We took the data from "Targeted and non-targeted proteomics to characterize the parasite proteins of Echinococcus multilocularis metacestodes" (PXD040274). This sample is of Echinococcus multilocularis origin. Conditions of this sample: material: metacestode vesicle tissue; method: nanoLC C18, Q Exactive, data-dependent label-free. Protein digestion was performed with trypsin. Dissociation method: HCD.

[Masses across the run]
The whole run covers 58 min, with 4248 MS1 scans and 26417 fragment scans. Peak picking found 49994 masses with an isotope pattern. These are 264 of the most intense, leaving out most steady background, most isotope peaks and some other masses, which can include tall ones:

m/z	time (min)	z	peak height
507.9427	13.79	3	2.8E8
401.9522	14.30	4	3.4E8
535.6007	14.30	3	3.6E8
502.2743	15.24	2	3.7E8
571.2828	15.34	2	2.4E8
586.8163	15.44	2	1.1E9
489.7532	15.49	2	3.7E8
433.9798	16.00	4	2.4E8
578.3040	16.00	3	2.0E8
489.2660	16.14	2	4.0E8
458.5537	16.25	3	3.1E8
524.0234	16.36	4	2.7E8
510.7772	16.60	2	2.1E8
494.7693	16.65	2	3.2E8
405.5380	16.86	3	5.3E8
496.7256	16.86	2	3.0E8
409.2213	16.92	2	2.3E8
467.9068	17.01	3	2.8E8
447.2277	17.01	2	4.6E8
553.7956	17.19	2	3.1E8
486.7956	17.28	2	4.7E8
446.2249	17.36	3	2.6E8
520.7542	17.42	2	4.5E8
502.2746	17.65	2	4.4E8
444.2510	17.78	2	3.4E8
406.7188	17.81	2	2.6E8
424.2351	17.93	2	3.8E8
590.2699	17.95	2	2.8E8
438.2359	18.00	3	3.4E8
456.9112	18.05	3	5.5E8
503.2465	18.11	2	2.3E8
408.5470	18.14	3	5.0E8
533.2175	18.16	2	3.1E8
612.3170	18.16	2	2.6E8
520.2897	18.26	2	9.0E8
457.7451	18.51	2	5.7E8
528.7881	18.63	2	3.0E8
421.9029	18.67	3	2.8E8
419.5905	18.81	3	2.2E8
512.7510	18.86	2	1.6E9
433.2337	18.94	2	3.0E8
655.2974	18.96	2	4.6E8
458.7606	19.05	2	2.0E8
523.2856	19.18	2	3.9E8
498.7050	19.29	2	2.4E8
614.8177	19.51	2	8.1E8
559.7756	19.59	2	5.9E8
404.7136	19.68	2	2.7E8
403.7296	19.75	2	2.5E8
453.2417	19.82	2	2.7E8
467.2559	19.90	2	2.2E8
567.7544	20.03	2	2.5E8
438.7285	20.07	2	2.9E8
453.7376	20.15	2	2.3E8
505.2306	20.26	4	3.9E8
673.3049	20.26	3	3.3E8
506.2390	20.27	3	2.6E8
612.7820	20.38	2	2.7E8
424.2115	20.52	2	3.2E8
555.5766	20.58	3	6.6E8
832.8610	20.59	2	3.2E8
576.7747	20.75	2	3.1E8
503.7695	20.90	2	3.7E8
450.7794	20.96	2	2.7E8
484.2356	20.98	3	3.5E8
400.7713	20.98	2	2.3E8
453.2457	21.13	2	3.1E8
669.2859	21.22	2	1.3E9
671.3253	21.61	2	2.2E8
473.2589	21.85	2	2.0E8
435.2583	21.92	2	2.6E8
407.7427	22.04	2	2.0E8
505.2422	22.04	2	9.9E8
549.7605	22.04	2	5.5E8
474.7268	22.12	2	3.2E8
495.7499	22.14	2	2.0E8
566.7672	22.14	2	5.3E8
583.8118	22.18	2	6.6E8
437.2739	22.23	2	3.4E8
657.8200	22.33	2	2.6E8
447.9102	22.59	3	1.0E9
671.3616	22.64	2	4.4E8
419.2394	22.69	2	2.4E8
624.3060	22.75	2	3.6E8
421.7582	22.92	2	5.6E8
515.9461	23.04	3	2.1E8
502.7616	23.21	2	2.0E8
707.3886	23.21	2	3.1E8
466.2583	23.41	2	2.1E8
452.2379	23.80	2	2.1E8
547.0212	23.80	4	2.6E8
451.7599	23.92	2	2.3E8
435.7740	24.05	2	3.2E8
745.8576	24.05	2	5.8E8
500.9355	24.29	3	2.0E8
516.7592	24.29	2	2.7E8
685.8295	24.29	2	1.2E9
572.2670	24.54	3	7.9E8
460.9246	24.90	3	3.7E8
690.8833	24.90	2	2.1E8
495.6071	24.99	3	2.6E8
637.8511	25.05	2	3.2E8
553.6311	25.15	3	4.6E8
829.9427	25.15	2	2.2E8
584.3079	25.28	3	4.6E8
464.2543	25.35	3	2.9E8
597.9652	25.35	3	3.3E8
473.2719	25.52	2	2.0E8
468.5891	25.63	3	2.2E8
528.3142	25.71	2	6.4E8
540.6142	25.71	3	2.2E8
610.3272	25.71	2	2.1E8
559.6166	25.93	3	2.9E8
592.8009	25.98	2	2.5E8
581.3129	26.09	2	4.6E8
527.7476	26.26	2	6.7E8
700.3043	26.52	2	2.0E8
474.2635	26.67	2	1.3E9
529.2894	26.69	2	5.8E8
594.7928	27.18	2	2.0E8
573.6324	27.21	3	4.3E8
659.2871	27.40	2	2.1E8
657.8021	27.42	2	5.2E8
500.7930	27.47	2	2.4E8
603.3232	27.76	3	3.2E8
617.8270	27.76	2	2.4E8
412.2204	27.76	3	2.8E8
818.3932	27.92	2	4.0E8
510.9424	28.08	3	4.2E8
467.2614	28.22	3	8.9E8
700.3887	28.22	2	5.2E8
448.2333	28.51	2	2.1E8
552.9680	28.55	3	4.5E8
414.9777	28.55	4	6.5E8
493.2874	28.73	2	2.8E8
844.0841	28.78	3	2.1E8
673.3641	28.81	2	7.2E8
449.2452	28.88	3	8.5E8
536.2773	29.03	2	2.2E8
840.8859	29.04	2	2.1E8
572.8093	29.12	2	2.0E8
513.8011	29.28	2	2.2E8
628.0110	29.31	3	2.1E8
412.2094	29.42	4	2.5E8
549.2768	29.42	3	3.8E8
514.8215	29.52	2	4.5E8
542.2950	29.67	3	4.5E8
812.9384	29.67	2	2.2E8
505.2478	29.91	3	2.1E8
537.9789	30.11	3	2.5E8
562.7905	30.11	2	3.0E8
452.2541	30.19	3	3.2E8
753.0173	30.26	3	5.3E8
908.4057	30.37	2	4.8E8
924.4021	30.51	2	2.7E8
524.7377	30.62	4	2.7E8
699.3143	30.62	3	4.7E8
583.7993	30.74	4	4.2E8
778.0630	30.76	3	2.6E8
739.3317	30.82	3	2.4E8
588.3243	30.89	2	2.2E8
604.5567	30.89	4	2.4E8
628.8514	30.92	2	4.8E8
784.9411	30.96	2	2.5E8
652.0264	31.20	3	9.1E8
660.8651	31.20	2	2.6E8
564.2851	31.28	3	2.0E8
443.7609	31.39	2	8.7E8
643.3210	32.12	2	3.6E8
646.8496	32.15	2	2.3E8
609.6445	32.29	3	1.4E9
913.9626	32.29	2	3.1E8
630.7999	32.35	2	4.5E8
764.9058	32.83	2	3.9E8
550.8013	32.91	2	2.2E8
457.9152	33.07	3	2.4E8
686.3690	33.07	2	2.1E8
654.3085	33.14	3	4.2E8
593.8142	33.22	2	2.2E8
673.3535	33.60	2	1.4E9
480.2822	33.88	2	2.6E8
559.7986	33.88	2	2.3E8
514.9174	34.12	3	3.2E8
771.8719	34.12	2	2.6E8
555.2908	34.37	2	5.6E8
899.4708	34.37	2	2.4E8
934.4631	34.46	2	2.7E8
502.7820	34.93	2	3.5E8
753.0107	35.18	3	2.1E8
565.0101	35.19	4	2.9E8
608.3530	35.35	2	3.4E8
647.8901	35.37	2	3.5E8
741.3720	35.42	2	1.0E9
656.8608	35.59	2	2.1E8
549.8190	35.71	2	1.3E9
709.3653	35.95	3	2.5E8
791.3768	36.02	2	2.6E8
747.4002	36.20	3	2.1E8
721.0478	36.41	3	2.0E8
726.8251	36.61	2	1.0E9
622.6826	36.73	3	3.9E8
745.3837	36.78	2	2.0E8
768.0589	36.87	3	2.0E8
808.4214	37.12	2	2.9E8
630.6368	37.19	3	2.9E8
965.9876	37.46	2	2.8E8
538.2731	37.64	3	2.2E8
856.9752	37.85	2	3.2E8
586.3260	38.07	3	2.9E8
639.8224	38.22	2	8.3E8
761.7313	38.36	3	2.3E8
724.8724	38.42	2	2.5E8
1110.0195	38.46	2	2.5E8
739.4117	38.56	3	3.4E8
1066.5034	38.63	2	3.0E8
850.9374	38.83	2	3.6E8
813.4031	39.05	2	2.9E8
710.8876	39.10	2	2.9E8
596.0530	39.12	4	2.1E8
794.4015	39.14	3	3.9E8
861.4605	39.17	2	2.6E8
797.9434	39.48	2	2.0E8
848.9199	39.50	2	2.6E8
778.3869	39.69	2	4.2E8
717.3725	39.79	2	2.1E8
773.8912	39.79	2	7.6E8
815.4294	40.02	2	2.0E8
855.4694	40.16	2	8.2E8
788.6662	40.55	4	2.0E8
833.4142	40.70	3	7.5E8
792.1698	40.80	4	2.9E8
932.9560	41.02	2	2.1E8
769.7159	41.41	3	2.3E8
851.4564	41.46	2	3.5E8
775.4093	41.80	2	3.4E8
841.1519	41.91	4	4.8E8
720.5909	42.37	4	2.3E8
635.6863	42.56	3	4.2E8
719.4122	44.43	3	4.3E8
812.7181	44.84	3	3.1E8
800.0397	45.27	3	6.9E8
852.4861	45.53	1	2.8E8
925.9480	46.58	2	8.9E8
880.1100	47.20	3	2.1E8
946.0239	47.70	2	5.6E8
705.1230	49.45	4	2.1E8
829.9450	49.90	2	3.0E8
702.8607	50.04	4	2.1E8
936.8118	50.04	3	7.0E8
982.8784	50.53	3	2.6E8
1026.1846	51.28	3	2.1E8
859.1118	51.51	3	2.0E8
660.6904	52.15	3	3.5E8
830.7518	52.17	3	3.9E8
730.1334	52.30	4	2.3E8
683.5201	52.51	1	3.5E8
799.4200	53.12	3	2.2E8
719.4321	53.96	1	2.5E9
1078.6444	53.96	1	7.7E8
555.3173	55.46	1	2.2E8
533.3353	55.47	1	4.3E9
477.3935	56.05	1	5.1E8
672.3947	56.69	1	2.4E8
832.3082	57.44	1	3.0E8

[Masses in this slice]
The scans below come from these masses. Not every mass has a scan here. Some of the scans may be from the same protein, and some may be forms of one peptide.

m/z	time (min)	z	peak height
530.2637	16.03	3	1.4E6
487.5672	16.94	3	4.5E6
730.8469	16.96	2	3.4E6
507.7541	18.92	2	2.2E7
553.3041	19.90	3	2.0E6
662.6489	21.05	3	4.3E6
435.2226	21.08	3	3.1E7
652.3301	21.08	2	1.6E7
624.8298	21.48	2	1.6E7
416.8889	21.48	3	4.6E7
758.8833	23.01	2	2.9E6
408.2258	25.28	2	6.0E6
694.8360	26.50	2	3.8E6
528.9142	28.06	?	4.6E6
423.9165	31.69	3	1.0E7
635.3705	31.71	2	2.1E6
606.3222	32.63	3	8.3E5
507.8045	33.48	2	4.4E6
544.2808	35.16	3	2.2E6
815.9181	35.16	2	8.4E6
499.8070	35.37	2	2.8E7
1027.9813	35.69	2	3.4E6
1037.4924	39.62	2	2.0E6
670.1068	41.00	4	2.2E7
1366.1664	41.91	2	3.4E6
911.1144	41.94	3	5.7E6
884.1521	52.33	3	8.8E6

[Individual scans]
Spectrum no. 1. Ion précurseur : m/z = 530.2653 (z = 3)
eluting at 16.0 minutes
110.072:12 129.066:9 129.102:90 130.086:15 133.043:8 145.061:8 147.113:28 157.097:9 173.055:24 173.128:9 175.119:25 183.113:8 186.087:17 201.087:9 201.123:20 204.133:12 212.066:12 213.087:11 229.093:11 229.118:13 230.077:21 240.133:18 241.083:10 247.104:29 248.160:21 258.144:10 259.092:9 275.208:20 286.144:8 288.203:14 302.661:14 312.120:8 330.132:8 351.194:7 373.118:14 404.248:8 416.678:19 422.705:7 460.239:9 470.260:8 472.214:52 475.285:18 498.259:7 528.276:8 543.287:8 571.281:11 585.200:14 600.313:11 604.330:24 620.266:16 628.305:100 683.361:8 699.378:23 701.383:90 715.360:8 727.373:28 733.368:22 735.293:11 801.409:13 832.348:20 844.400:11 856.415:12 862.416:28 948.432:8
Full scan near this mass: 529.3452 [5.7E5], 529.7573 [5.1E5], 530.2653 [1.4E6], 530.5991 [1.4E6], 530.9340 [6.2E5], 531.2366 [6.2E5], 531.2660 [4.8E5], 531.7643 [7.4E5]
Suggested sequence: RGEEVGVEEAEEKK [firm, 99%]
Identified fragments: 129.102 [y1-H2O], 130.086 [y1-NH3], 147.113 [y1], 258.144 [y4-H2O++], 275.208 [y2], 286.144 [b5++], 312.120 [EEA-H2O internal], 330.132 [EEA internal], 404.248 [y3], 422.705 [y7-H2O++], 472.214 [b4], 543.287 [a5], 571.281 [b5], 600.313 [a6], 604.330 [y5], 628.305 [b6], 699.378 [a7], 715.360 [y6-H2O], 727.373 [b7], 733.368 [y6], 844.400 [y7-H2O], 856.415 [b8], 862.416 [y7]
Looks chimeric with: LDPDC[Carbamidomethyl]PDTK/2 at m/z 530.73, with 229.118 [b2], 248.160 [y2], 460.239 [y4], 620.266 [y5], 735.293 [y6], 832.348 [y7]

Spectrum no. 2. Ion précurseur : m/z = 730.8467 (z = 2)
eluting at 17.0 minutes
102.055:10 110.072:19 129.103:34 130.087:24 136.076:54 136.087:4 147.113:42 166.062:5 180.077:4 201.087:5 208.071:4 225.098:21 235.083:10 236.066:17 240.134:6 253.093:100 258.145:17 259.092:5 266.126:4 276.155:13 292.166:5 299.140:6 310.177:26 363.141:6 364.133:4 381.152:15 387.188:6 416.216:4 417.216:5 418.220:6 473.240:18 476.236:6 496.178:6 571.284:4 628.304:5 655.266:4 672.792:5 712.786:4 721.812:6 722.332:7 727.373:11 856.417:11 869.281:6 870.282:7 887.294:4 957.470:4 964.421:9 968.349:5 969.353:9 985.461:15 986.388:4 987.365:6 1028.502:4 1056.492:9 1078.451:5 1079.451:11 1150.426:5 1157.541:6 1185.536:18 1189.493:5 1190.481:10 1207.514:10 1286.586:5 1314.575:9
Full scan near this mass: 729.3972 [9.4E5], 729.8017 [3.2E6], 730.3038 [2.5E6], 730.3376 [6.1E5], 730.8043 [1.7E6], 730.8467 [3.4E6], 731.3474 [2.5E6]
Relative to scan 1, this peptide measures about 128.10 Da lighter. The peaks in common include scan 1's b5, b6, b7, b8 and y1. Shifted by that mass: scan 1's y3 to 276.155 (y2 here), y5 to 476.236 (y4 here).
Suggested sequence: RGEEVGVEEAEEK [firm, 99%]
Identified fragments: 102.055 [E immonium], 129.103 [y1-H2O], 130.087 [y1-NH3], 147.113 [y1], 258.145 [y2-H2O], 276.155 [y2], 387.188 [y3-H2O], 476.236 [y4], 571.284 [b5], 628.304 [b6], 722.332 [parent-NH3++], 727.373 [b7], 856.417 [b8], 985.461 [b9], 1028.502 [a10], 1056.492 [b10], 1157.541 [a11], 1185.536 [b11], 1286.586 [y12-H2O], 1314.575 [b12]
Looks chimeric with: DHQDGSC[Carbamidomethyl]SVYYK/2 at m/z 729.80, with 253.093 [b2], 310.177 [y2], 381.152 [b3], 473.240 [y3], 496.178 [b4], 887.294 [b8], 1078.451 [y9]

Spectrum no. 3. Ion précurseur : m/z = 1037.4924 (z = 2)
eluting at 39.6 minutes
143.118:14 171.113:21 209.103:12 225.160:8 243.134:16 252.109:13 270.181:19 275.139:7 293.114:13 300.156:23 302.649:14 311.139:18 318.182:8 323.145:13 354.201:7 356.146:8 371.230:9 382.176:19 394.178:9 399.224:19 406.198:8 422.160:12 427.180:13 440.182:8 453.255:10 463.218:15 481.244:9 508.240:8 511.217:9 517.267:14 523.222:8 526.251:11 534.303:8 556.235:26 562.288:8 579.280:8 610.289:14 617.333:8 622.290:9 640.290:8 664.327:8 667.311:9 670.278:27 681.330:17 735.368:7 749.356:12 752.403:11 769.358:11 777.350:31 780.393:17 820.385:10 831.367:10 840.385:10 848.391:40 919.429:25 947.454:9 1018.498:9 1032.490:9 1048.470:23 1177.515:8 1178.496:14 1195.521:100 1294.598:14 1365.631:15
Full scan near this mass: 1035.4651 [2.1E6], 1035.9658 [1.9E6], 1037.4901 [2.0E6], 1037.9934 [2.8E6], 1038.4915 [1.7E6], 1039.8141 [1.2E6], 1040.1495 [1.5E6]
Suggested sequence: VGLEYFAVPEEAVNHAAEE [firm, 99%]
Identified fragments: 270.181 [b3], 300.156 [GLE internal], 318.182 [FAV internal], 323.145 [NHA internal], 356.146 [PEE internal], 371.230 [a4], 382.176 [YFA internal], 399.224 [b4], 406.198 [LEY internal], 427.180 [PEEA internal], 440.182 [EYF internal], 463.218 [GLEY internal], 481.244 [YFAV internal], 511.217 [EYFA internal], 526.251 [PEEAV internal], 556.235 [y5], 562.288 [b5], 640.290 [PEEAVN internal], 670.278 [y6], 780.393 [b7], 840.385 [y8], 1177.515 [y11-H2O], 1178.496 [y11-NH3], 1195.521 [y11], 1294.598 [y12], 1365.631 [y13]

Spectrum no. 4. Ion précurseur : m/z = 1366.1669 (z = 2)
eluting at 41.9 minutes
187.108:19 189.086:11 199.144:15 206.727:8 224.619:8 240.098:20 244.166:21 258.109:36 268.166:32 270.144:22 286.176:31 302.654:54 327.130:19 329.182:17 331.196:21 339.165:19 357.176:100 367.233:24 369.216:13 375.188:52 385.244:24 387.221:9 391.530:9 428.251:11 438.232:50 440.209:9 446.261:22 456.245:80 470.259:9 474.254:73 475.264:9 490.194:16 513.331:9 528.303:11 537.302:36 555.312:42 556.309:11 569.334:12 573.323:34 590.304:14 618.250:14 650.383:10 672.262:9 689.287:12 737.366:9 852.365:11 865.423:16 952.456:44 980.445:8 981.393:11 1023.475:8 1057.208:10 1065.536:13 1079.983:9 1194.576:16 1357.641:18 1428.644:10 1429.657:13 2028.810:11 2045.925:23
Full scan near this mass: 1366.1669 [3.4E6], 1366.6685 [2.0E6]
Suggested sequence: STSVVVIPDNYQAYEISQFC[Carbamidomethyl]VSPK [firm, 99%]
Identified fragments: 187.108 [SV internal], 189.086 [b2], 199.144 [VV internal], 244.166 [y2], 258.109 [b3-H2O], 268.166 [SVV-H2O internal], 286.176 [SVV internal], 327.130 [PDN internal], 329.182 [ISQ internal], 331.196 [y3], 357.176 [b4-H2O], 375.188 [b4], 385.244 [SVVV internal], 387.221 [TSVV internal], 446.261 [a5], 456.245 [b5-H2O], 474.254 [b5], 490.194 [PDNY internal], 555.312 [b6-H2O], 573.323 [b6], 590.304 [y5], 618.250 [PDNYQ internal], 689.287 [PDNYQA internal], 737.366 [y6], 865.423 [y7], 952.456 [y8], 1023.475 [y17++], 1065.536 [y9], 1194.576 [y10], 1357.641 [y11], 2045.925 [y17]

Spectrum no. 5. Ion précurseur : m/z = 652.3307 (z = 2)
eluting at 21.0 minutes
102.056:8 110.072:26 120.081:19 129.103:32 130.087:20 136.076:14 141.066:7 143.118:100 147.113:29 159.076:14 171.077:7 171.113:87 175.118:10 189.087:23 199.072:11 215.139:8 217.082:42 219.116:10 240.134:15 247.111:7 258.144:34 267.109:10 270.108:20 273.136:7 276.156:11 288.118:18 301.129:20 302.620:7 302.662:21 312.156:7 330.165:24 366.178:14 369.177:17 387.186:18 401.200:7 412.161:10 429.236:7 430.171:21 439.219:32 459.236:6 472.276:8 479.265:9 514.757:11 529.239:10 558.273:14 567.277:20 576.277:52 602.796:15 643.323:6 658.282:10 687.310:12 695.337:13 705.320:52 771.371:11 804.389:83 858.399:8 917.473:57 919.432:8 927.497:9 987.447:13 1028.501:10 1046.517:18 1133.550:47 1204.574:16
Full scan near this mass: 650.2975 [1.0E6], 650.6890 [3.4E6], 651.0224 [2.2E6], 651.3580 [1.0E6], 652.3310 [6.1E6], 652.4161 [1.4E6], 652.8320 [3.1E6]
Suggested sequence: VASEIVEHYEK [firm, 99%]
Identified fragments: 102.056 [E immonium], 110.072 [H immonium], 129.103 [y1-H2O], 130.087 [y1-NH3], 136.076 [Y immonium], 141.066 [AS-H2O internal], 143.118 [a2], 147.113 [y1], 159.076 [AS internal], 171.113 [b2], 189.087 [SE-CO internal], 199.072 [SE-H2O internal], 217.082 [SE internal], 240.134 [b3-H2O], 258.144 [b3], 267.109 [EH internal], 270.108 [ASE-H2O internal], 273.136 [HY-CO internal], 276.156 [y2], 288.118 [ASE internal], 301.129 [HY internal], 312.156 [SEI-H2O internal], 330.165 [SEI internal], 366.178 [VEH internal], 369.177 [b4-H2O], 387.186 [b4], 401.200 [ASEI internal], 412.161 [EHY-H2O internal], 429.236 [SEIV internal], 430.171 [EHY internal], 439.219 [y3], 459.236 [y7++], 479.265 [IVEH internal], 514.757 [b9++], 529.239 [VEHY internal], 558.273 [y4-H2O], 567.277 [y9++], 576.277 [y4], 602.796 [y10++], 643.323 [parent-H2O++], 687.310 [y5-H2O], 705.320 [y5], 804.389 [y6], 917.473 [y7], 1028.501 [b9], 1046.517 [y8], 1133.550 [y9], 1204.574 [y10]

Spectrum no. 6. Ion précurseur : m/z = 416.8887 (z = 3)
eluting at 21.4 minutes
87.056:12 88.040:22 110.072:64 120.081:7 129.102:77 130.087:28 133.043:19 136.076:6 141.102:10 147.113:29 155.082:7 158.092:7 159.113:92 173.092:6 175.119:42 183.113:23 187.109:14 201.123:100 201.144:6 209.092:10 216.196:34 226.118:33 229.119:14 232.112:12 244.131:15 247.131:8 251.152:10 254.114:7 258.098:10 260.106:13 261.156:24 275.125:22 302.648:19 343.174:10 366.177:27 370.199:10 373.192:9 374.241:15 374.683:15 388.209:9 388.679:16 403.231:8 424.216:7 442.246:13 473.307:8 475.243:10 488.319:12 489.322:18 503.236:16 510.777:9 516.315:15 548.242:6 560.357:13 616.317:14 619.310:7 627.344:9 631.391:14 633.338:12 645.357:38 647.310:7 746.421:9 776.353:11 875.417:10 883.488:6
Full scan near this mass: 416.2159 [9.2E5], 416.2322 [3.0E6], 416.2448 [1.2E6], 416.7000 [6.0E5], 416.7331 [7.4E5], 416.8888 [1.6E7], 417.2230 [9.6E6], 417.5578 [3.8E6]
Suggested sequence: DLHHIC[Carbamidomethyl]VLNK [firm, 99%]
Identified fragments: 87.056 [N immonium], 88.040 [a1], 110.072 [H immonium], 129.102 [y1-H2O], 130.087 [y1-NH3], 133.043 [C(cam) immonium], 147.113 [y1], 201.123 [a2], 229.119 [b2], 244.131 [y2-NH3], 261.156 [y2], 366.177 [b3], 373.192 [IC[Carbamidomethyl]V internal], 374.241 [y3], 388.209 [LHH internal], 388.679 [b6++], 442.246 [y7++], 473.307 [y4], 475.243 [a4], 503.236 [b4], 510.777 [y8++], 548.242 [HHIC[Carbamidomethyl] internal], 616.317 [b5], 633.338 [y5], 746.421 [y6], 776.353 [b6], 875.417 [b7], 883.488 [y7]

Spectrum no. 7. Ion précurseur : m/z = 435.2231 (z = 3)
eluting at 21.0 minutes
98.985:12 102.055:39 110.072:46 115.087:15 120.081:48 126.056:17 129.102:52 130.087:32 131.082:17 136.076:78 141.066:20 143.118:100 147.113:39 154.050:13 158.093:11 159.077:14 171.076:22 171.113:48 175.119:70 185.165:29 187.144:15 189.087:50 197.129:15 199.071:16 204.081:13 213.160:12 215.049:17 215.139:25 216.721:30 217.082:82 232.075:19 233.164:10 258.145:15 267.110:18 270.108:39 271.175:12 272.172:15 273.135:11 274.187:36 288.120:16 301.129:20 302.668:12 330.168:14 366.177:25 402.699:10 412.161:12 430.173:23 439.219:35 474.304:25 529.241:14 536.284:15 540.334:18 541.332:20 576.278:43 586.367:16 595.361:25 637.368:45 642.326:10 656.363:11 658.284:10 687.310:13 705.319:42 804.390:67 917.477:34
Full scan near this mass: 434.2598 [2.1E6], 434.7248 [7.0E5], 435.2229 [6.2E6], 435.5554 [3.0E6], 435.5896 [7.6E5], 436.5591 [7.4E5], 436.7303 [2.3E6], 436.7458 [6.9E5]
The same neutral mass as scan 5, at another charge and at about the same time. Shared peaks include scan 5's b2, b3, y1, y3, y4, y5, y6 and y7.
Suggested sequence: VASEIVEHYEK [firm, 99%]
Identified fragments: 102.055 [E immonium], 110.072 [H immonium], 129.102 [y1-H2O], 130.087 [y1-NH3], 136.076 [Y immonium], 143.118 [a2], 147.113 [y1], 171.113 [b2], 258.145 [b3], 270.108 [ASE-H2O internal], 288.120 [ASE internal], 330.168 [SEI internal], 366.177 [VEH internal], 402.699 [y6++], 412.161 [EHY-H2O internal], 430.173 [EHY internal], 439.219 [y3], 529.241 [VEHY internal], 576.278 [y4], 687.310 [y5-H2O], 705.319 [y5], 804.390 [y6], 917.477 [y7]

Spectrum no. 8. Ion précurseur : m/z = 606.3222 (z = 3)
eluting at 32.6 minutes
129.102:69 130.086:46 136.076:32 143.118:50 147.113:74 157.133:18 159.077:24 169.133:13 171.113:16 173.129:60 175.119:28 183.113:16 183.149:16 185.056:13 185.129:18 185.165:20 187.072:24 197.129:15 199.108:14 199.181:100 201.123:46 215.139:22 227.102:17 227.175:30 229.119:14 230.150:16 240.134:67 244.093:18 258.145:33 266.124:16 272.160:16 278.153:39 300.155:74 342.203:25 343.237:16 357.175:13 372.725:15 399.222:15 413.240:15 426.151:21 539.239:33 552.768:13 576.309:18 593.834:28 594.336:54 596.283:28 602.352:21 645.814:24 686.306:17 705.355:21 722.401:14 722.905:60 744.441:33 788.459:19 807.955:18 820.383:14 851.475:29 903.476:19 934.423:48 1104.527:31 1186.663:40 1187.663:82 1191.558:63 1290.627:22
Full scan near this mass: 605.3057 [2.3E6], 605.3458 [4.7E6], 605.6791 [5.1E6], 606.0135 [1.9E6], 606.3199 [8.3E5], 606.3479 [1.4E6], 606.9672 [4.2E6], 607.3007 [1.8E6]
Suggested sequence: LLDAIVSGINDESERGK isolated at M+1 [firm, 99%]
Identified fragments: 129.102 [y1-H2O], 130.086 [y1-NH3], 147.113 [y1], 199.181 [a2], 227.175 [b2], 240.134 [SGI-H2O internal], 258.145 [SGI internal], 300.155 [LDA internal], 342.203 [b3], 399.222 [DAIV internal], 413.240 [b4], 552.768 [y10++], 576.309 [y5], 596.283 [y11++], 645.814 [y12++], 705.355 [y6], 820.383 [y7], 934.423 [y8], 1104.527 [y10], 1191.558 [y11], 1290.627 [y12]

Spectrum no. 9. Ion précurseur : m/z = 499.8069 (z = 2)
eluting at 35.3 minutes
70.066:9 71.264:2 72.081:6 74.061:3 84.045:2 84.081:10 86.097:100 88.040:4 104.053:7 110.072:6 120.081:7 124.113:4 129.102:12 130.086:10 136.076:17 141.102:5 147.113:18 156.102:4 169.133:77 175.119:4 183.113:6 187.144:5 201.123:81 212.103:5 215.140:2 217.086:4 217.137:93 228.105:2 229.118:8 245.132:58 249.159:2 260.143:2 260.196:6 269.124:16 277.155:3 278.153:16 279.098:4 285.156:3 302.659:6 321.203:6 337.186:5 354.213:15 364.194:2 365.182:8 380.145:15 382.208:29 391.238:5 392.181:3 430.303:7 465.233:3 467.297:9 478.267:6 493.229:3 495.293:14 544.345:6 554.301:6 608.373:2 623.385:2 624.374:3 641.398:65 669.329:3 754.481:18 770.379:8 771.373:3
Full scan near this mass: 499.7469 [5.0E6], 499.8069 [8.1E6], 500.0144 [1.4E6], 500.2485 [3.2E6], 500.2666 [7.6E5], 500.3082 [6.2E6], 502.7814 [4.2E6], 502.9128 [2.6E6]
Suggested sequence: LMIPNGLIK [firm, 99%]
Identified fragments: 70.066 [P immonium], 84.081 [K-NH3 immonium], 86.097 [L/I immonium], 104.053 [M immonium], 129.102 [y1-H2O], 130.086 [y1-NH3], 147.113 [y1], 212.103 [PN internal], 217.137 [a2], 245.132 [b2], 260.196 [y2], 269.124 [PNG internal], 285.156 [NGL internal], 321.203 [y6++], 382.208 [IPNG internal], 430.303 [y4], 495.293 [PNGLI internal], 544.345 [y5], 624.374 [y6-NH3], 641.398 [y6], 754.481 [y7]

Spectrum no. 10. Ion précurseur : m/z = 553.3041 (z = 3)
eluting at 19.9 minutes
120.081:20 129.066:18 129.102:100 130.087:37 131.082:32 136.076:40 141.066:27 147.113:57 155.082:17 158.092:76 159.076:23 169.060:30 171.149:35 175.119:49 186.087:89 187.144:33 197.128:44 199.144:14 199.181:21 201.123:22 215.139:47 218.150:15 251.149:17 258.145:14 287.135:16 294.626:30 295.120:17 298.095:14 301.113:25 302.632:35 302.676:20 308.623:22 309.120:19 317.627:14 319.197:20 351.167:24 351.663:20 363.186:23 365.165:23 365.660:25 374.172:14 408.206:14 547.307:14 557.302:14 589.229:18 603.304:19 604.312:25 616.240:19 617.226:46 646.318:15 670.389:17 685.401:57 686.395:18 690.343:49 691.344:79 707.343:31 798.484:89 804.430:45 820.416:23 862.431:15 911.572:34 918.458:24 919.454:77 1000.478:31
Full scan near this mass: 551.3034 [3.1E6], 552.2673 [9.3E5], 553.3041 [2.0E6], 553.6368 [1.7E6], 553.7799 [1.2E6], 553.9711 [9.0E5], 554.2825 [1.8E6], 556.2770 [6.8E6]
Suggested sequence: QAHC[Carbamidomethyl]HLILGDRPIK [good, 90%]
Identified fragments: 129.102 [y1-H2O], 130.087 [y1-NH3], 147.113 [y1], 308.623 [b5-H2O++], 309.120 [b5-NH3++], 317.627 [b5++], 365.165 [b6-H2O++], 365.660 [b6-NH3++], 374.172 [b6++], 616.240 [b5-H2O], 617.226 [b5-NH3], 685.401 [y6], 691.344 [b12-NH3++], 798.484 [y7], 911.572 [y8]

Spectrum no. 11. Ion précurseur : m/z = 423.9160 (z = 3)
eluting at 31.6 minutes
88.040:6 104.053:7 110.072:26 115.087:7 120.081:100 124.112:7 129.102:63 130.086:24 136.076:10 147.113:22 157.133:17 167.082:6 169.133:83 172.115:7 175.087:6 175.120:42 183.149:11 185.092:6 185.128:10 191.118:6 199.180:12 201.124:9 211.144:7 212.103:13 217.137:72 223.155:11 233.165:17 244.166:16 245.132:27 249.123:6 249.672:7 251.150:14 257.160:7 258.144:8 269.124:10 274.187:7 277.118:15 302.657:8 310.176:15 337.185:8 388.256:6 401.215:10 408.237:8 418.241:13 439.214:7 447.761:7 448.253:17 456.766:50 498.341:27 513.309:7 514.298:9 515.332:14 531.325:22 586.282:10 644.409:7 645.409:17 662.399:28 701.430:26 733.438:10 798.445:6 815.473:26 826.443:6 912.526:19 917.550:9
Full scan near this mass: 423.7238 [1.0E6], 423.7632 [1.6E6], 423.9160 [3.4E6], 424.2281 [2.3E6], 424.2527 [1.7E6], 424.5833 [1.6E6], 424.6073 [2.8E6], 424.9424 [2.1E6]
Against scan 9, the neutral mass is about 271.13 Da heavier. Shared peaks include scan 9's b2. Moved by the same mass: scan 9's y1 to 418.241 (y3 here), y2 to 531.325 (y4 here), y4 to 701.430 (y6 here), y5 to 815.473 (y7 here), y6 to 912.526 (y8 here).
Suggested sequence: LMIPNGLIKDR [firm, 99%]
Identified fragments: 88.040 [D immonium], 104.053 [M immonium], 175.120 [y1], 217.137 [a2], 245.132 [b2], 257.160 [y4-H2O++], 269.124 [PNG internal], 401.215 [y3-NH3], 408.237 [y7++], 418.241 [y3], 447.761 [y8-H2O++], 448.253 [y8-NH3++], 456.766 [y8++], 513.309 [y9++], 514.298 [y4-NH3], 531.325 [y4], 644.409 [y5], 701.430 [y6], 798.445 [y7-NH3], 815.473 [y7], 912.526 [y8]

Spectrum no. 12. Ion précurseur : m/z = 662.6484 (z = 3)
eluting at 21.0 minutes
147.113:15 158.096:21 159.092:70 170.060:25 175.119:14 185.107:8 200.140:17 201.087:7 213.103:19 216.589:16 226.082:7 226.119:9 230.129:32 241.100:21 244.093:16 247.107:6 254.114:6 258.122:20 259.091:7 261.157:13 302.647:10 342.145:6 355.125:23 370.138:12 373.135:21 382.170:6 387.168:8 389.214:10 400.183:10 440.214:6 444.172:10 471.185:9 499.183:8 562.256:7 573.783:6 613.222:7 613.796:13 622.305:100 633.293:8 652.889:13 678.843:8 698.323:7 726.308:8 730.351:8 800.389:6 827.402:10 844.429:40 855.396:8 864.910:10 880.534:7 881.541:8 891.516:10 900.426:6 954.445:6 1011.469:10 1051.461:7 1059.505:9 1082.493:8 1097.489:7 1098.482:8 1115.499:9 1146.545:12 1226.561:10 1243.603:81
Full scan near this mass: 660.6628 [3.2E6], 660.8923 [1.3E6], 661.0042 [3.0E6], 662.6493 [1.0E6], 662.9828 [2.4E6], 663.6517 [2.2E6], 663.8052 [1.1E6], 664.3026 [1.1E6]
Suggested sequence: WAEENIPSSQPSRN[Deamidated]GANK [good, 95%]
Identified fragments: 147.113 [y1], 159.092 [W immonium], 201.087 [AE internal], 226.082 [EN-H2O internal], 226.119 [QP internal], 230.129 [a2], 244.093 [EN internal], 258.122 [b2], 259.091 [EE internal], 261.157 [y2], 355.125 [EEN-H2O internal], 373.135 [EEN internal], 387.168 [b3], 389.214 [y4], 400.183 [PSSQ internal], 444.172 [AEEN internal], 573.783 [y11++], 613.222 [b5-NH3], 613.796 [y12-NH3++], 622.305 [y12++], 678.843 [y13++], 726.308 [b6-NH3], 730.351 [y7-NH3], 800.389 [y15++], 827.402 [y8-NH3], 844.429 [y8], 864.910 [y16++], 900.426 [y17++], 1059.505 [y10], 1146.545 [y11], 1226.561 [y12-NH3], 1243.603 [y12]

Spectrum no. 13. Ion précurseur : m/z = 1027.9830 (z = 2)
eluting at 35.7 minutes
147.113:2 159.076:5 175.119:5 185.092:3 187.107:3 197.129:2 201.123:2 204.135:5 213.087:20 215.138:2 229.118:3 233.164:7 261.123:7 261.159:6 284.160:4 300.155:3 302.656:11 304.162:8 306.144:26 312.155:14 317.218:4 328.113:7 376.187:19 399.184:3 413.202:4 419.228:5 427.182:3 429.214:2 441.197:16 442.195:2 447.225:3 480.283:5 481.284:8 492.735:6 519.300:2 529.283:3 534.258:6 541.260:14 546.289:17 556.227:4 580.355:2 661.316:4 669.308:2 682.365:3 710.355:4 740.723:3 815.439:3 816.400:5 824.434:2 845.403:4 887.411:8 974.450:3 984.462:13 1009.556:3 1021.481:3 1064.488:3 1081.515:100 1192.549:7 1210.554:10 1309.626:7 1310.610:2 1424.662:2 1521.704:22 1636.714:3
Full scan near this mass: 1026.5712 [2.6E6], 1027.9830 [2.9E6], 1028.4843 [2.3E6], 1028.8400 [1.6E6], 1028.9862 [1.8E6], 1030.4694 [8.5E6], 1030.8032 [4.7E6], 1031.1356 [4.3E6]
Suggested sequence: SAFLDPDVEPPPEDLEER [firm, 99%]
Identified fragments: 159.076 [b2], 175.119 [y1], 185.092 [DP-CO internal], 201.123 [LD-CO internal], 213.087 [DP internal], 229.118 [LD internal], 233.164 [FL-CO internal], 261.159 [FL internal], 304.162 [y2], 306.144 [b3], 312.155 [PDV internal], 328.113 [DPD internal], 376.187 [FLD internal], 419.228 [b4], 427.182 [DPDV internal], 441.197 [LDPD internal], 447.225 [AFLD internal], 534.258 [b5], 541.260 [y9++], 546.289 [y4], 661.316 [y5], 845.403 [b8], 887.411 [y7], 974.450 [b9], 984.462 [y8], 1064.488 [y9-NH3], 1081.515 [y9], 1192.549 [y10-H2O], 1210.554 [y10], 1309.626 [y11], 1424.662 [y12], 1521.704 [y13]

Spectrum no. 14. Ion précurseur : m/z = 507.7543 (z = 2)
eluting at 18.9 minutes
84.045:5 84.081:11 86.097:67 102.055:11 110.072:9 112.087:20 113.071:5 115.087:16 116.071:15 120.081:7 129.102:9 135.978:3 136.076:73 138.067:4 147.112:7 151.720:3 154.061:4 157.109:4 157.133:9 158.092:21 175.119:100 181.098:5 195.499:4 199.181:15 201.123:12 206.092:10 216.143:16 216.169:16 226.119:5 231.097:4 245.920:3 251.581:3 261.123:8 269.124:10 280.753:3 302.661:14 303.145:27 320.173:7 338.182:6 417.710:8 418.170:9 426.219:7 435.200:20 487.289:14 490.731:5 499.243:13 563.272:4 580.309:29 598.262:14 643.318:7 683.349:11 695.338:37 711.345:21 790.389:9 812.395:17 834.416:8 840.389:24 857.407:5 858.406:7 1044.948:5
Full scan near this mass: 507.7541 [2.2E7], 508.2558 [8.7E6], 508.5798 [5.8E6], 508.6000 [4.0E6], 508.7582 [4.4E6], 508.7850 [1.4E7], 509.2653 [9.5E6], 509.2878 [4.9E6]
Suggested sequence: YRDYLER [firm, 99%]
Identified fragments: 84.045 [E-H2O immonium], 86.097 [L/I immonium], 102.055 [E immonium], 112.087 [R-NH3 immonium], 136.076 [Y immonium], 157.109 [y1-H2O], 158.092 [y1-NH3], 175.119 [y1], 303.145 [b2-NH3], 320.173 [b2], 417.710 [y6-NH3++], 418.170 [b3-NH3], 426.219 [y6++], 435.200 [b3], 499.243 [parent-NH3++], 580.309 [y4], 598.262 [b4], 683.349 [a5], 695.338 [y5], 711.345 [b5], 812.395 [a6], 834.416 [y6-NH3], 840.389 [b6]

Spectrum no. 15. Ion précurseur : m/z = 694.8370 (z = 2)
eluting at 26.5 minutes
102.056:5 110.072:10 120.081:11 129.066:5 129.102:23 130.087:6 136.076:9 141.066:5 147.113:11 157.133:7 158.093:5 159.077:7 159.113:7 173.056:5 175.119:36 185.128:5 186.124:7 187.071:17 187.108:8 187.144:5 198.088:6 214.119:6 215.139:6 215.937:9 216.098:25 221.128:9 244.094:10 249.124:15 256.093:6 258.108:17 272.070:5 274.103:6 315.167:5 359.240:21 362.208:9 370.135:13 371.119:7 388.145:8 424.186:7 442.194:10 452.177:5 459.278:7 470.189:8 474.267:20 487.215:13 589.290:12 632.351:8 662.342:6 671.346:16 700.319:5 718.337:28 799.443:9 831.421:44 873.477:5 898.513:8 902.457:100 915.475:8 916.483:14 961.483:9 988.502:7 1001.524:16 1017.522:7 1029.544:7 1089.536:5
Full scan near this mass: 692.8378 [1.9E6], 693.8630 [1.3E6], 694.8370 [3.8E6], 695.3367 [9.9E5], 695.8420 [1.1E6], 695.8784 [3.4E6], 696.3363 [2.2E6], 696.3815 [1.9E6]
Suggested sequence: GDTNVALEDDALR [firm, 99%]
Identified fragments: 102.056 [E immonium], 157.133 [AL-CO internal], 158.093 [y1-NH3], 159.077 [DA-CO internal], 173.056 [b2], 175.119 [y1], 185.128 [AL internal], 186.124 [NV-CO internal], 187.071 [DA internal], 198.088 [TN-H2O internal], 214.119 [NV internal], 216.098 [TN internal], 256.093 [b3-H2O], 274.103 [b3], 315.167 [TNV internal], 359.240 [y3], 370.135 [b4-H2O], 371.119 [b4-NH3], 388.145 [b4], 470.189 [b5-NH3], 474.267 [y4], 487.215 [b5], 589.290 [y5], 700.319 [y6-H2O], 718.337 [y6], 831.421 [y7], 902.457 [y8], 1001.524 [y9]

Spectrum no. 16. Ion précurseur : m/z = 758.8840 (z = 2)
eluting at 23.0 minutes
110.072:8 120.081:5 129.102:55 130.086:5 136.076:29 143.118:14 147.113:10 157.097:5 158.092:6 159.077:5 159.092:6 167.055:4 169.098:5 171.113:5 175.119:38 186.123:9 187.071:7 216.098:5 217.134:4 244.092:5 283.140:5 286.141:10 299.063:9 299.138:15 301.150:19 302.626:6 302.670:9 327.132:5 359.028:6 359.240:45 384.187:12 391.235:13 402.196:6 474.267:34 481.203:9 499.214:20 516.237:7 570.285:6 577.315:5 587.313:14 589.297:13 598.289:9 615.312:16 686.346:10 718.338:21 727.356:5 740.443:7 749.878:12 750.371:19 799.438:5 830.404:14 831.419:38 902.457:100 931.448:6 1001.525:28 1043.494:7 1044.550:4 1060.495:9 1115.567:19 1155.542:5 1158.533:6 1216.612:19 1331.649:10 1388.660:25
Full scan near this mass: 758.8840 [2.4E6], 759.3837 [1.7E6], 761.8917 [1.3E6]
Relative to scan 15, this peptide measures about 128.09 Da heavier. The peaks in common include that scan's y1, y3, y4, y5, y6, y7, y8 and y9. Shifted by that mass: that scan's b2 to 301.150 (b3 here), b3 to 402.196 (b4 here), b4 to 516.237 (b5 here), b5 to 615.312 (b6 here).
Suggested sequence: KGDTNVALEDDALR [firm, 99%]
Identified fragments: 143.118 [VA-CO internal], 158.092 [y1-NH3], 159.077 [DA-CO internal], 169.098 [b2-NH3], 171.113 [VA internal], 175.119 [y1], 186.123 [b2], 187.071 [DA internal], 216.098 [TN internal], 283.140 [b3-H2O], 301.150 [b3], 359.240 [y3], 384.187 [b4-H2O], 402.196 [b4], 474.267 [y4], 499.214 [b5-NH3], 516.237 [b5], 587.313 [a6], 589.297 [y5], 598.289 [b6-NH3], 615.312 [b6], 686.346 [b7], 718.338 [y6], 749.878 [parent-H2O++], 750.371 [parent-NH3++], 799.438 [b8], 831.419 [y7], 902.457 [y8], 1001.525 [y9], 1043.494 [b10], 1115.567 [y10], 1158.533 [b11], 1216.612 [y11], 1331.649 [y12], 1388.660 [y13]

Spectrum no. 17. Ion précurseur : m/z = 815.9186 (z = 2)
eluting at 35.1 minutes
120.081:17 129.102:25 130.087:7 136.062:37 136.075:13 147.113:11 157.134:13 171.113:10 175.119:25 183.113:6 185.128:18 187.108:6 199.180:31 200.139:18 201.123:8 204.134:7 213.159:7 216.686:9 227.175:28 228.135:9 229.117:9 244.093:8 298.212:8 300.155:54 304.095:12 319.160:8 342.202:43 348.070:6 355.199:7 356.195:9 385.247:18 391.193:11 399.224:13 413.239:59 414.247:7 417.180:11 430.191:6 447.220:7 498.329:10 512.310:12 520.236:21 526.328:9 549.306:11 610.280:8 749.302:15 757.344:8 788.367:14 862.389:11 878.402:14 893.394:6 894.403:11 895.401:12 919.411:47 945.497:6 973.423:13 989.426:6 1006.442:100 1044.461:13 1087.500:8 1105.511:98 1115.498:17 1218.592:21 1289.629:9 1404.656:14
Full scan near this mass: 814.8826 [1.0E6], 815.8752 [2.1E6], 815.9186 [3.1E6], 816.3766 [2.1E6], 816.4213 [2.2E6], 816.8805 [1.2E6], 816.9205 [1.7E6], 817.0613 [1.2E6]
Suggested sequence: LLDAIVSGINDESER [firm, 99%]
Identified fragments: 157.134 [AI-CO internal], 175.119 [y1], 185.128 [AI internal], 187.108 [VS internal], 199.180 [a2], 200.139 [IN-CO internal], 201.123 [LD-CO internal], 213.159 [IV internal], 227.175 [b2], 228.135 [IN internal], 229.117 [LD internal], 300.155 [LDA internal], 342.202 [b3], 385.247 [a4], 391.193 [y3], 399.224 [DAIV internal], 413.239 [b4], 498.329 [a5], 520.236 [y4], 526.328 [b5], 749.302 [y6], 862.389 [y7], 919.411 [y8], 1006.442 [y9], 1087.500 [y10-H2O], 1105.511 [y10], 1218.592 [y11], 1289.629 [y12], 1404.656 [y13]
Looks chimeric with: IGMDVAASEFYQDGK/2 at m/z 815.87, with 147.113 [y1], 171.113 [b2], 204.134 [y2], 319.160 [y3], 417.180 [b4], 447.220 [y4], 610.280 [y5], 973.423 [y8], 1044.461 [y9], 1115.498 [y10]

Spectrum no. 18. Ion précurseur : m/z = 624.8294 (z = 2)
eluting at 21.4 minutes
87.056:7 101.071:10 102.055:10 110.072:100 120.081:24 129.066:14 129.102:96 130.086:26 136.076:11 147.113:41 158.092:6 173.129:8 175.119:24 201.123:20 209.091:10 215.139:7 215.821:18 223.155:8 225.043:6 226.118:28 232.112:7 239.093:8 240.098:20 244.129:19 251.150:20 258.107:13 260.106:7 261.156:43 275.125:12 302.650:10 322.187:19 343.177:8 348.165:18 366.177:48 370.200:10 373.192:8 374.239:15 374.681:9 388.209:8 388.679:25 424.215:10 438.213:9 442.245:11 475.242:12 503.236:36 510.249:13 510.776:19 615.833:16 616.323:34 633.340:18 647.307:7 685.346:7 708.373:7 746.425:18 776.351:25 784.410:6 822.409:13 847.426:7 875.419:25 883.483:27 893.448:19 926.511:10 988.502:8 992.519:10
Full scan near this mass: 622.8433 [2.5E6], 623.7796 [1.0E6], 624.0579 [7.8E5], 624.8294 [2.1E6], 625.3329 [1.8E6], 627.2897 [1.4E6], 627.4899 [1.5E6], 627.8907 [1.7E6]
Same neutral mass as scan 6, in a different charge state and at about the same time. The peaks in common include scan 6's y1, y2, y3, y5, y6, y7, y7++ and y8++.
Suggested sequence: DLHHIC[Carbamidomethyl]VLNK [firm, 99%]
Identified fragments: 87.056 [N immonium], 110.072 [H immonium], 129.102 [y1-H2O], 130.086 [y1-NH3], 147.113 [y1], 201.123 [a2], 223.155 [LH-CO internal], 232.112 [C[Carbamidomethyl]V-CO internal], 244.129 [y2-NH3], 251.150 [LH internal], 260.106 [C[Carbamidomethyl]V internal], 261.156 [y2], 275.125 [HH internal], 348.165 [b3-H2O], 366.177 [b3], 373.192 [IC[Carbamidomethyl]V internal], 374.239 [y3], 388.209 [LHH internal], 388.679 [b6++], 438.213 [b7++], 442.245 [y7++], 475.242 [a4], 503.236 [b4], 510.249 [HIC[Carbamidomethyl]V internal], 510.776 [y8++], 616.323 [b5], 633.340 [y5], 746.425 [y6], 776.351 [b6], 847.426 [a7], 875.419 [b7], 883.483 [y7], 988.502 [b8]

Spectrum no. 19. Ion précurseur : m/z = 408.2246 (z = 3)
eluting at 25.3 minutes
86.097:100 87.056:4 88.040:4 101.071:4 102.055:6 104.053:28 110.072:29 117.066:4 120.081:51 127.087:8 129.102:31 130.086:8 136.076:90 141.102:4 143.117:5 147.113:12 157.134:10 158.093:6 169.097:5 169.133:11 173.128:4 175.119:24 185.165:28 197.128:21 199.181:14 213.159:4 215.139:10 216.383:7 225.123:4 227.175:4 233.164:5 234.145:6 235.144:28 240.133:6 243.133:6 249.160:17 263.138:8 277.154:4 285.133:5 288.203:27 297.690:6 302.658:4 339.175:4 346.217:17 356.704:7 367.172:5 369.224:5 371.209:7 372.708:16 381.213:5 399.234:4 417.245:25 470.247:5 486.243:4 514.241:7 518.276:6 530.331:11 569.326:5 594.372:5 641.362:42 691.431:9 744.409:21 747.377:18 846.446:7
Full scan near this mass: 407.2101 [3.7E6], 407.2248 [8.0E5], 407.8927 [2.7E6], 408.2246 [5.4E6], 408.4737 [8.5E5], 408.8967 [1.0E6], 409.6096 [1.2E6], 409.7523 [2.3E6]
Suggested sequence: VYLVGTAHFSK isolated at M+1 [good, 90%]
Identified fragments: 86.097 [L/I immonium], 110.072 [H immonium], 120.081 [F immonium], 129.102 [y1-H2O], 130.086 [y1-NH3], 136.076 [Y immonium], 147.113 [y1], 185.165 [LV-CO internal], 213.159 [LV internal], 234.145 [y2], 235.144 [a2], 249.160 [YL-CO internal], 263.138 [b2], 277.154 [YL internal], 285.133 [HF internal], 367.172 [GTAH internal], 381.213 [y3], 518.276 [y4], 747.377 [y7], 846.446 [y8]

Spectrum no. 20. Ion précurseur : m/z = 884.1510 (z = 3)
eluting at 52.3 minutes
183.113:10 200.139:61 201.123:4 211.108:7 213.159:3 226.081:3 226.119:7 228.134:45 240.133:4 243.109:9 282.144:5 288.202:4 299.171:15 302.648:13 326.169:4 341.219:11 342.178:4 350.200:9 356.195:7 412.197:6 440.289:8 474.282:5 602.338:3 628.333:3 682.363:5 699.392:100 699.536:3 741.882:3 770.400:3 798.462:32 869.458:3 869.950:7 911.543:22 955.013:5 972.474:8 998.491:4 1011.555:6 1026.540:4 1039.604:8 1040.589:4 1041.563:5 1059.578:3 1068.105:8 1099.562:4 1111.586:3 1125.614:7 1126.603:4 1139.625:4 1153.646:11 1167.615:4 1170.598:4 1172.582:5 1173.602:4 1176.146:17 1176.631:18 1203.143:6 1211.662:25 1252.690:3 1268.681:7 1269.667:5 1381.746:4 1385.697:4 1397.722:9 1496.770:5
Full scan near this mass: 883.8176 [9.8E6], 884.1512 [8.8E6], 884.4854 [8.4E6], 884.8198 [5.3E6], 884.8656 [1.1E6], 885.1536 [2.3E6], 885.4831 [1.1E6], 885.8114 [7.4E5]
Suggested sequence: no reliable match

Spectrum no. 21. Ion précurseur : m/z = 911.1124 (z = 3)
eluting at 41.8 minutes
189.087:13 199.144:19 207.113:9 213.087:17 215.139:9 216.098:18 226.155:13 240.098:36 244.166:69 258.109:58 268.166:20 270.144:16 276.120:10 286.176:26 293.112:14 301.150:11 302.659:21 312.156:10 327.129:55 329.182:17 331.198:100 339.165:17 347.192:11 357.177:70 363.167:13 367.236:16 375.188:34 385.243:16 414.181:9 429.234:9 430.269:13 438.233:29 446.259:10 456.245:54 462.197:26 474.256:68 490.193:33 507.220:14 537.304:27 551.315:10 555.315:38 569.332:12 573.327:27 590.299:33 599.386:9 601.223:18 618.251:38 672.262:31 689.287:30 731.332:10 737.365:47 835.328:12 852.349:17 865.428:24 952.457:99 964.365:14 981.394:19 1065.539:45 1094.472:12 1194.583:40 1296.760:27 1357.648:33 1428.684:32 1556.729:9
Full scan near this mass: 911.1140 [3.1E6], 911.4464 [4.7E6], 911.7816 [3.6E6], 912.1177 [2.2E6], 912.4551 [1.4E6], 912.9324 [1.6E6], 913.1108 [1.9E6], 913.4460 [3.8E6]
Same neutral mass as scan 4, in a different charge state and at about the same time. Shared peaks include that scan's y3, y5, y6, y7, y8, y9, y10 and y11.
Suggested sequence: STSVVVIPDNYQAYEISQFC[Carbamidomethyl]VSPK [firm, 99%]
Identified fragments: 189.087 [b2], 199.144 [VV internal], 213.087 [PD internal], 216.098 [SQ internal], 226.155 [y2-H2O], 244.166 [y2], 258.109 [b3-H2O], 268.166 [SVV-H2O internal], 276.120 [b3], 286.176 [SVV internal], 293.112 [YE internal], 327.129 [PDN internal], 329.182 [ISQ internal], 331.198 [y3], 347.192 [a4], 357.177 [b4-H2O], 363.167 [YQA internal], 375.188 [b4], 385.243 [SVVV internal], 430.269 [y4], 446.259 [a5], 456.245 [b5-H2O], 474.256 [b5], 490.193 [PDNY internal], 555.315 [b6-H2O], 573.327 [b6], 590.299 [y5], 618.251 [PDNYQ internal], 689.287 [PDNYQA internal], 737.365 [y6], 865.428 [y7], 952.457 [y8], 1065.539 [y9], 1194.583 [y10], 1357.648 [y11], 1428.684 [y12]

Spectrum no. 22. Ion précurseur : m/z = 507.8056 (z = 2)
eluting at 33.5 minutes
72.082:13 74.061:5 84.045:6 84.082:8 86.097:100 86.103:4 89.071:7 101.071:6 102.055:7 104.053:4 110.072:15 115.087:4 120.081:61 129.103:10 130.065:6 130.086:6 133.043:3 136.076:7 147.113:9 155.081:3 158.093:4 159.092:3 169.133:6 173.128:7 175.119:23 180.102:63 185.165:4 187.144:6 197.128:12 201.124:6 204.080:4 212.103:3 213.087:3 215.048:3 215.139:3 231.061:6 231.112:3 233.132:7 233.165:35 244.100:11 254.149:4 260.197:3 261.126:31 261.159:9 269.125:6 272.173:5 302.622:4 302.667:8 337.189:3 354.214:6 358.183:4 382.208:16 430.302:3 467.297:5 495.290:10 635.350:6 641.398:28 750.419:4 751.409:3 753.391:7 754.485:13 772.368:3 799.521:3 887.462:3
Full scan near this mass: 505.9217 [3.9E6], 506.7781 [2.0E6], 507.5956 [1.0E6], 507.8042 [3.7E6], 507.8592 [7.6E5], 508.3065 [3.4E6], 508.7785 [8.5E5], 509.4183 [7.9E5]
Compared with scan 9, this peptide measures about 16.00 Da heavier. The peaks in common include that scan's y1, y2, y4, y6 and y7. Moved by the same mass: scan 9's b2 to 261.126.
Suggested sequence: LM[Oxidation]IPNGLIK [firm, 99%]
Identified fragments: 84.082 [K-NH3 immonium], 86.097 [L/I immonium], 104.053 [M immonium], 129.103 [y1-H2O], 130.086 [y1-NH3], 147.113 [y1], 197.128 [b2-CH4SO], 233.132 [a2], 260.197 [y2], 261.126 [b2], 269.125 [PNG internal], 358.183 [M[Oxidation]IP internal], 382.208 [IPNG internal], 430.302 [y4], 495.290 [PNGLI internal], 641.398 [y6], 754.485 [y7]

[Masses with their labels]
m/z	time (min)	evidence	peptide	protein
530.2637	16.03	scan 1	RGEEVGVEEAEEKK	TraB domain containing protein (A0A068YEH0)
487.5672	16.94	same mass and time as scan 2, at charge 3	RGEEVGVEEAEEK	TraB domain containing protein (A0A068YEH0)
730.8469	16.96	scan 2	RGEEVGVEEAEEK	TraB domain containing protein (A0A068YEH0)
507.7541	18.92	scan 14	YRDYLER	Hypoxanthine phosphoribosyltransferase (A0A068YCV1)
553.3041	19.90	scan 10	QAHC[Carbamidomethyl]HLILGDRPIK	TraB domain containing protein (A0A068YEH0)
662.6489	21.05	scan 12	WAEENIPSSQPSRN[Deamidated]GANK	Transmembrane receptor eukaryota (A0A068Y1I5)
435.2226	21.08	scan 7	VASEIVEHYEK	Hypoxanthine phosphoribosyltransferase (A0A068YCV1)
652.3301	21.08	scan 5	VASEIVEHYEK	Hypoxanthine phosphoribosyltransferase (A0A068YCV1)
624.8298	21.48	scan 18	DLHHIC[Carbamidomethyl]VLNK	Hypoxanthine phosphoribosyltransferase (A0A068YCV1)
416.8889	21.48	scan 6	DLHHIC[Carbamidomethyl]VLNK	Hypoxanthine phosphoribosyltransferase (A0A068YCV1)
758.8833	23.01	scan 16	KGDTNVALEDDALR	Transmembrane receptor eukaryota (A0A068Y1I5)
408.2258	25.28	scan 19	VYLVGTAHFSK isolated at M+1	TraB domain containing protein (A0A068YEH0)
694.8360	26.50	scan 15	GDTNVALEDDALR	Transmembrane receptor eukaryota (A0A068Y1I5)
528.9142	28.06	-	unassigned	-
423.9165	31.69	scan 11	LMIPNGLIKDR	Hypoxanthine phosphoribosyltransferase (A0A068YCV1)
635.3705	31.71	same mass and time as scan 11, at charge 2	LMIPNGLIKDR	Hypoxanthine phosphoribosyltransferase (A0A068YCV1)
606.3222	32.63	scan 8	LLDAIVSGINDESERGK isolated at M+1	Transmembrane receptor eukaryota (A0A068Y1I5)
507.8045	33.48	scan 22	LM[Oxidation]IPNGLIK	Hypoxanthine phosphoribosyltransferase (A0A068YCV1)
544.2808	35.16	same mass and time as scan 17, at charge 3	LLDAIVSGINDESER	Transmembrane receptor eukaryota (A0A068Y1I5)
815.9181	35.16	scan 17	LLDAIVSGINDESER	Transmembrane receptor eukaryota (A0A068Y1I5)
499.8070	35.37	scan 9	LMIPNGLIK	Hypoxanthine phosphoribosyltransferase (A0A068YCV1)
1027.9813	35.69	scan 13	SAFLDPDVEPPPEDLEER	Transmembrane receptor eukaryota (A0A068Y1I5)
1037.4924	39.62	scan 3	VGLEYFAVPEEAVNHAAEE	Hypoxanthine phosphoribosyltransferase (A0A068YCV1)
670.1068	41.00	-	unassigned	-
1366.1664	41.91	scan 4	STSVVVIPDNYQAYEISQFC[Carbamidomethyl]VSPK	Hypoxanthine phosphoribosyltransferase (A0A068YCV1)
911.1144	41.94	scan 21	STSVVVIPDNYQAYEISQFC[Carbamidomethyl]VSPK	Hypoxanthine phosphoribosyltransferase (A0A068YCV1)
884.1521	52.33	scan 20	unassigned	-

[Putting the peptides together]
- Scans 1, 2, 10 and 19: 4 peptides of TraB domain containing protein (EmuJ_000834700, A0A068YEH0). These scans cover residues 54-64, 157-170 and 261-274 of its 443 residues.
- Scans 3, 4, 5, 6, 7, 9, 11, 14, 18, 21 and 22: 7 peptides of Hypoxanthine phosphoribosyltransferase (EmuJ_000758800, A0A068YCV1). These scans cover residues 50-91, 95-105 and 250-278 of its 283 residues.
- Scans 8, 12, 13, 15, 16 and 17: 6 peptides of Transmembrane receptor eukaryota (EmuJ_000413600, A0A068Y1I5). These scans cover residues 273-339 of its 393 residues.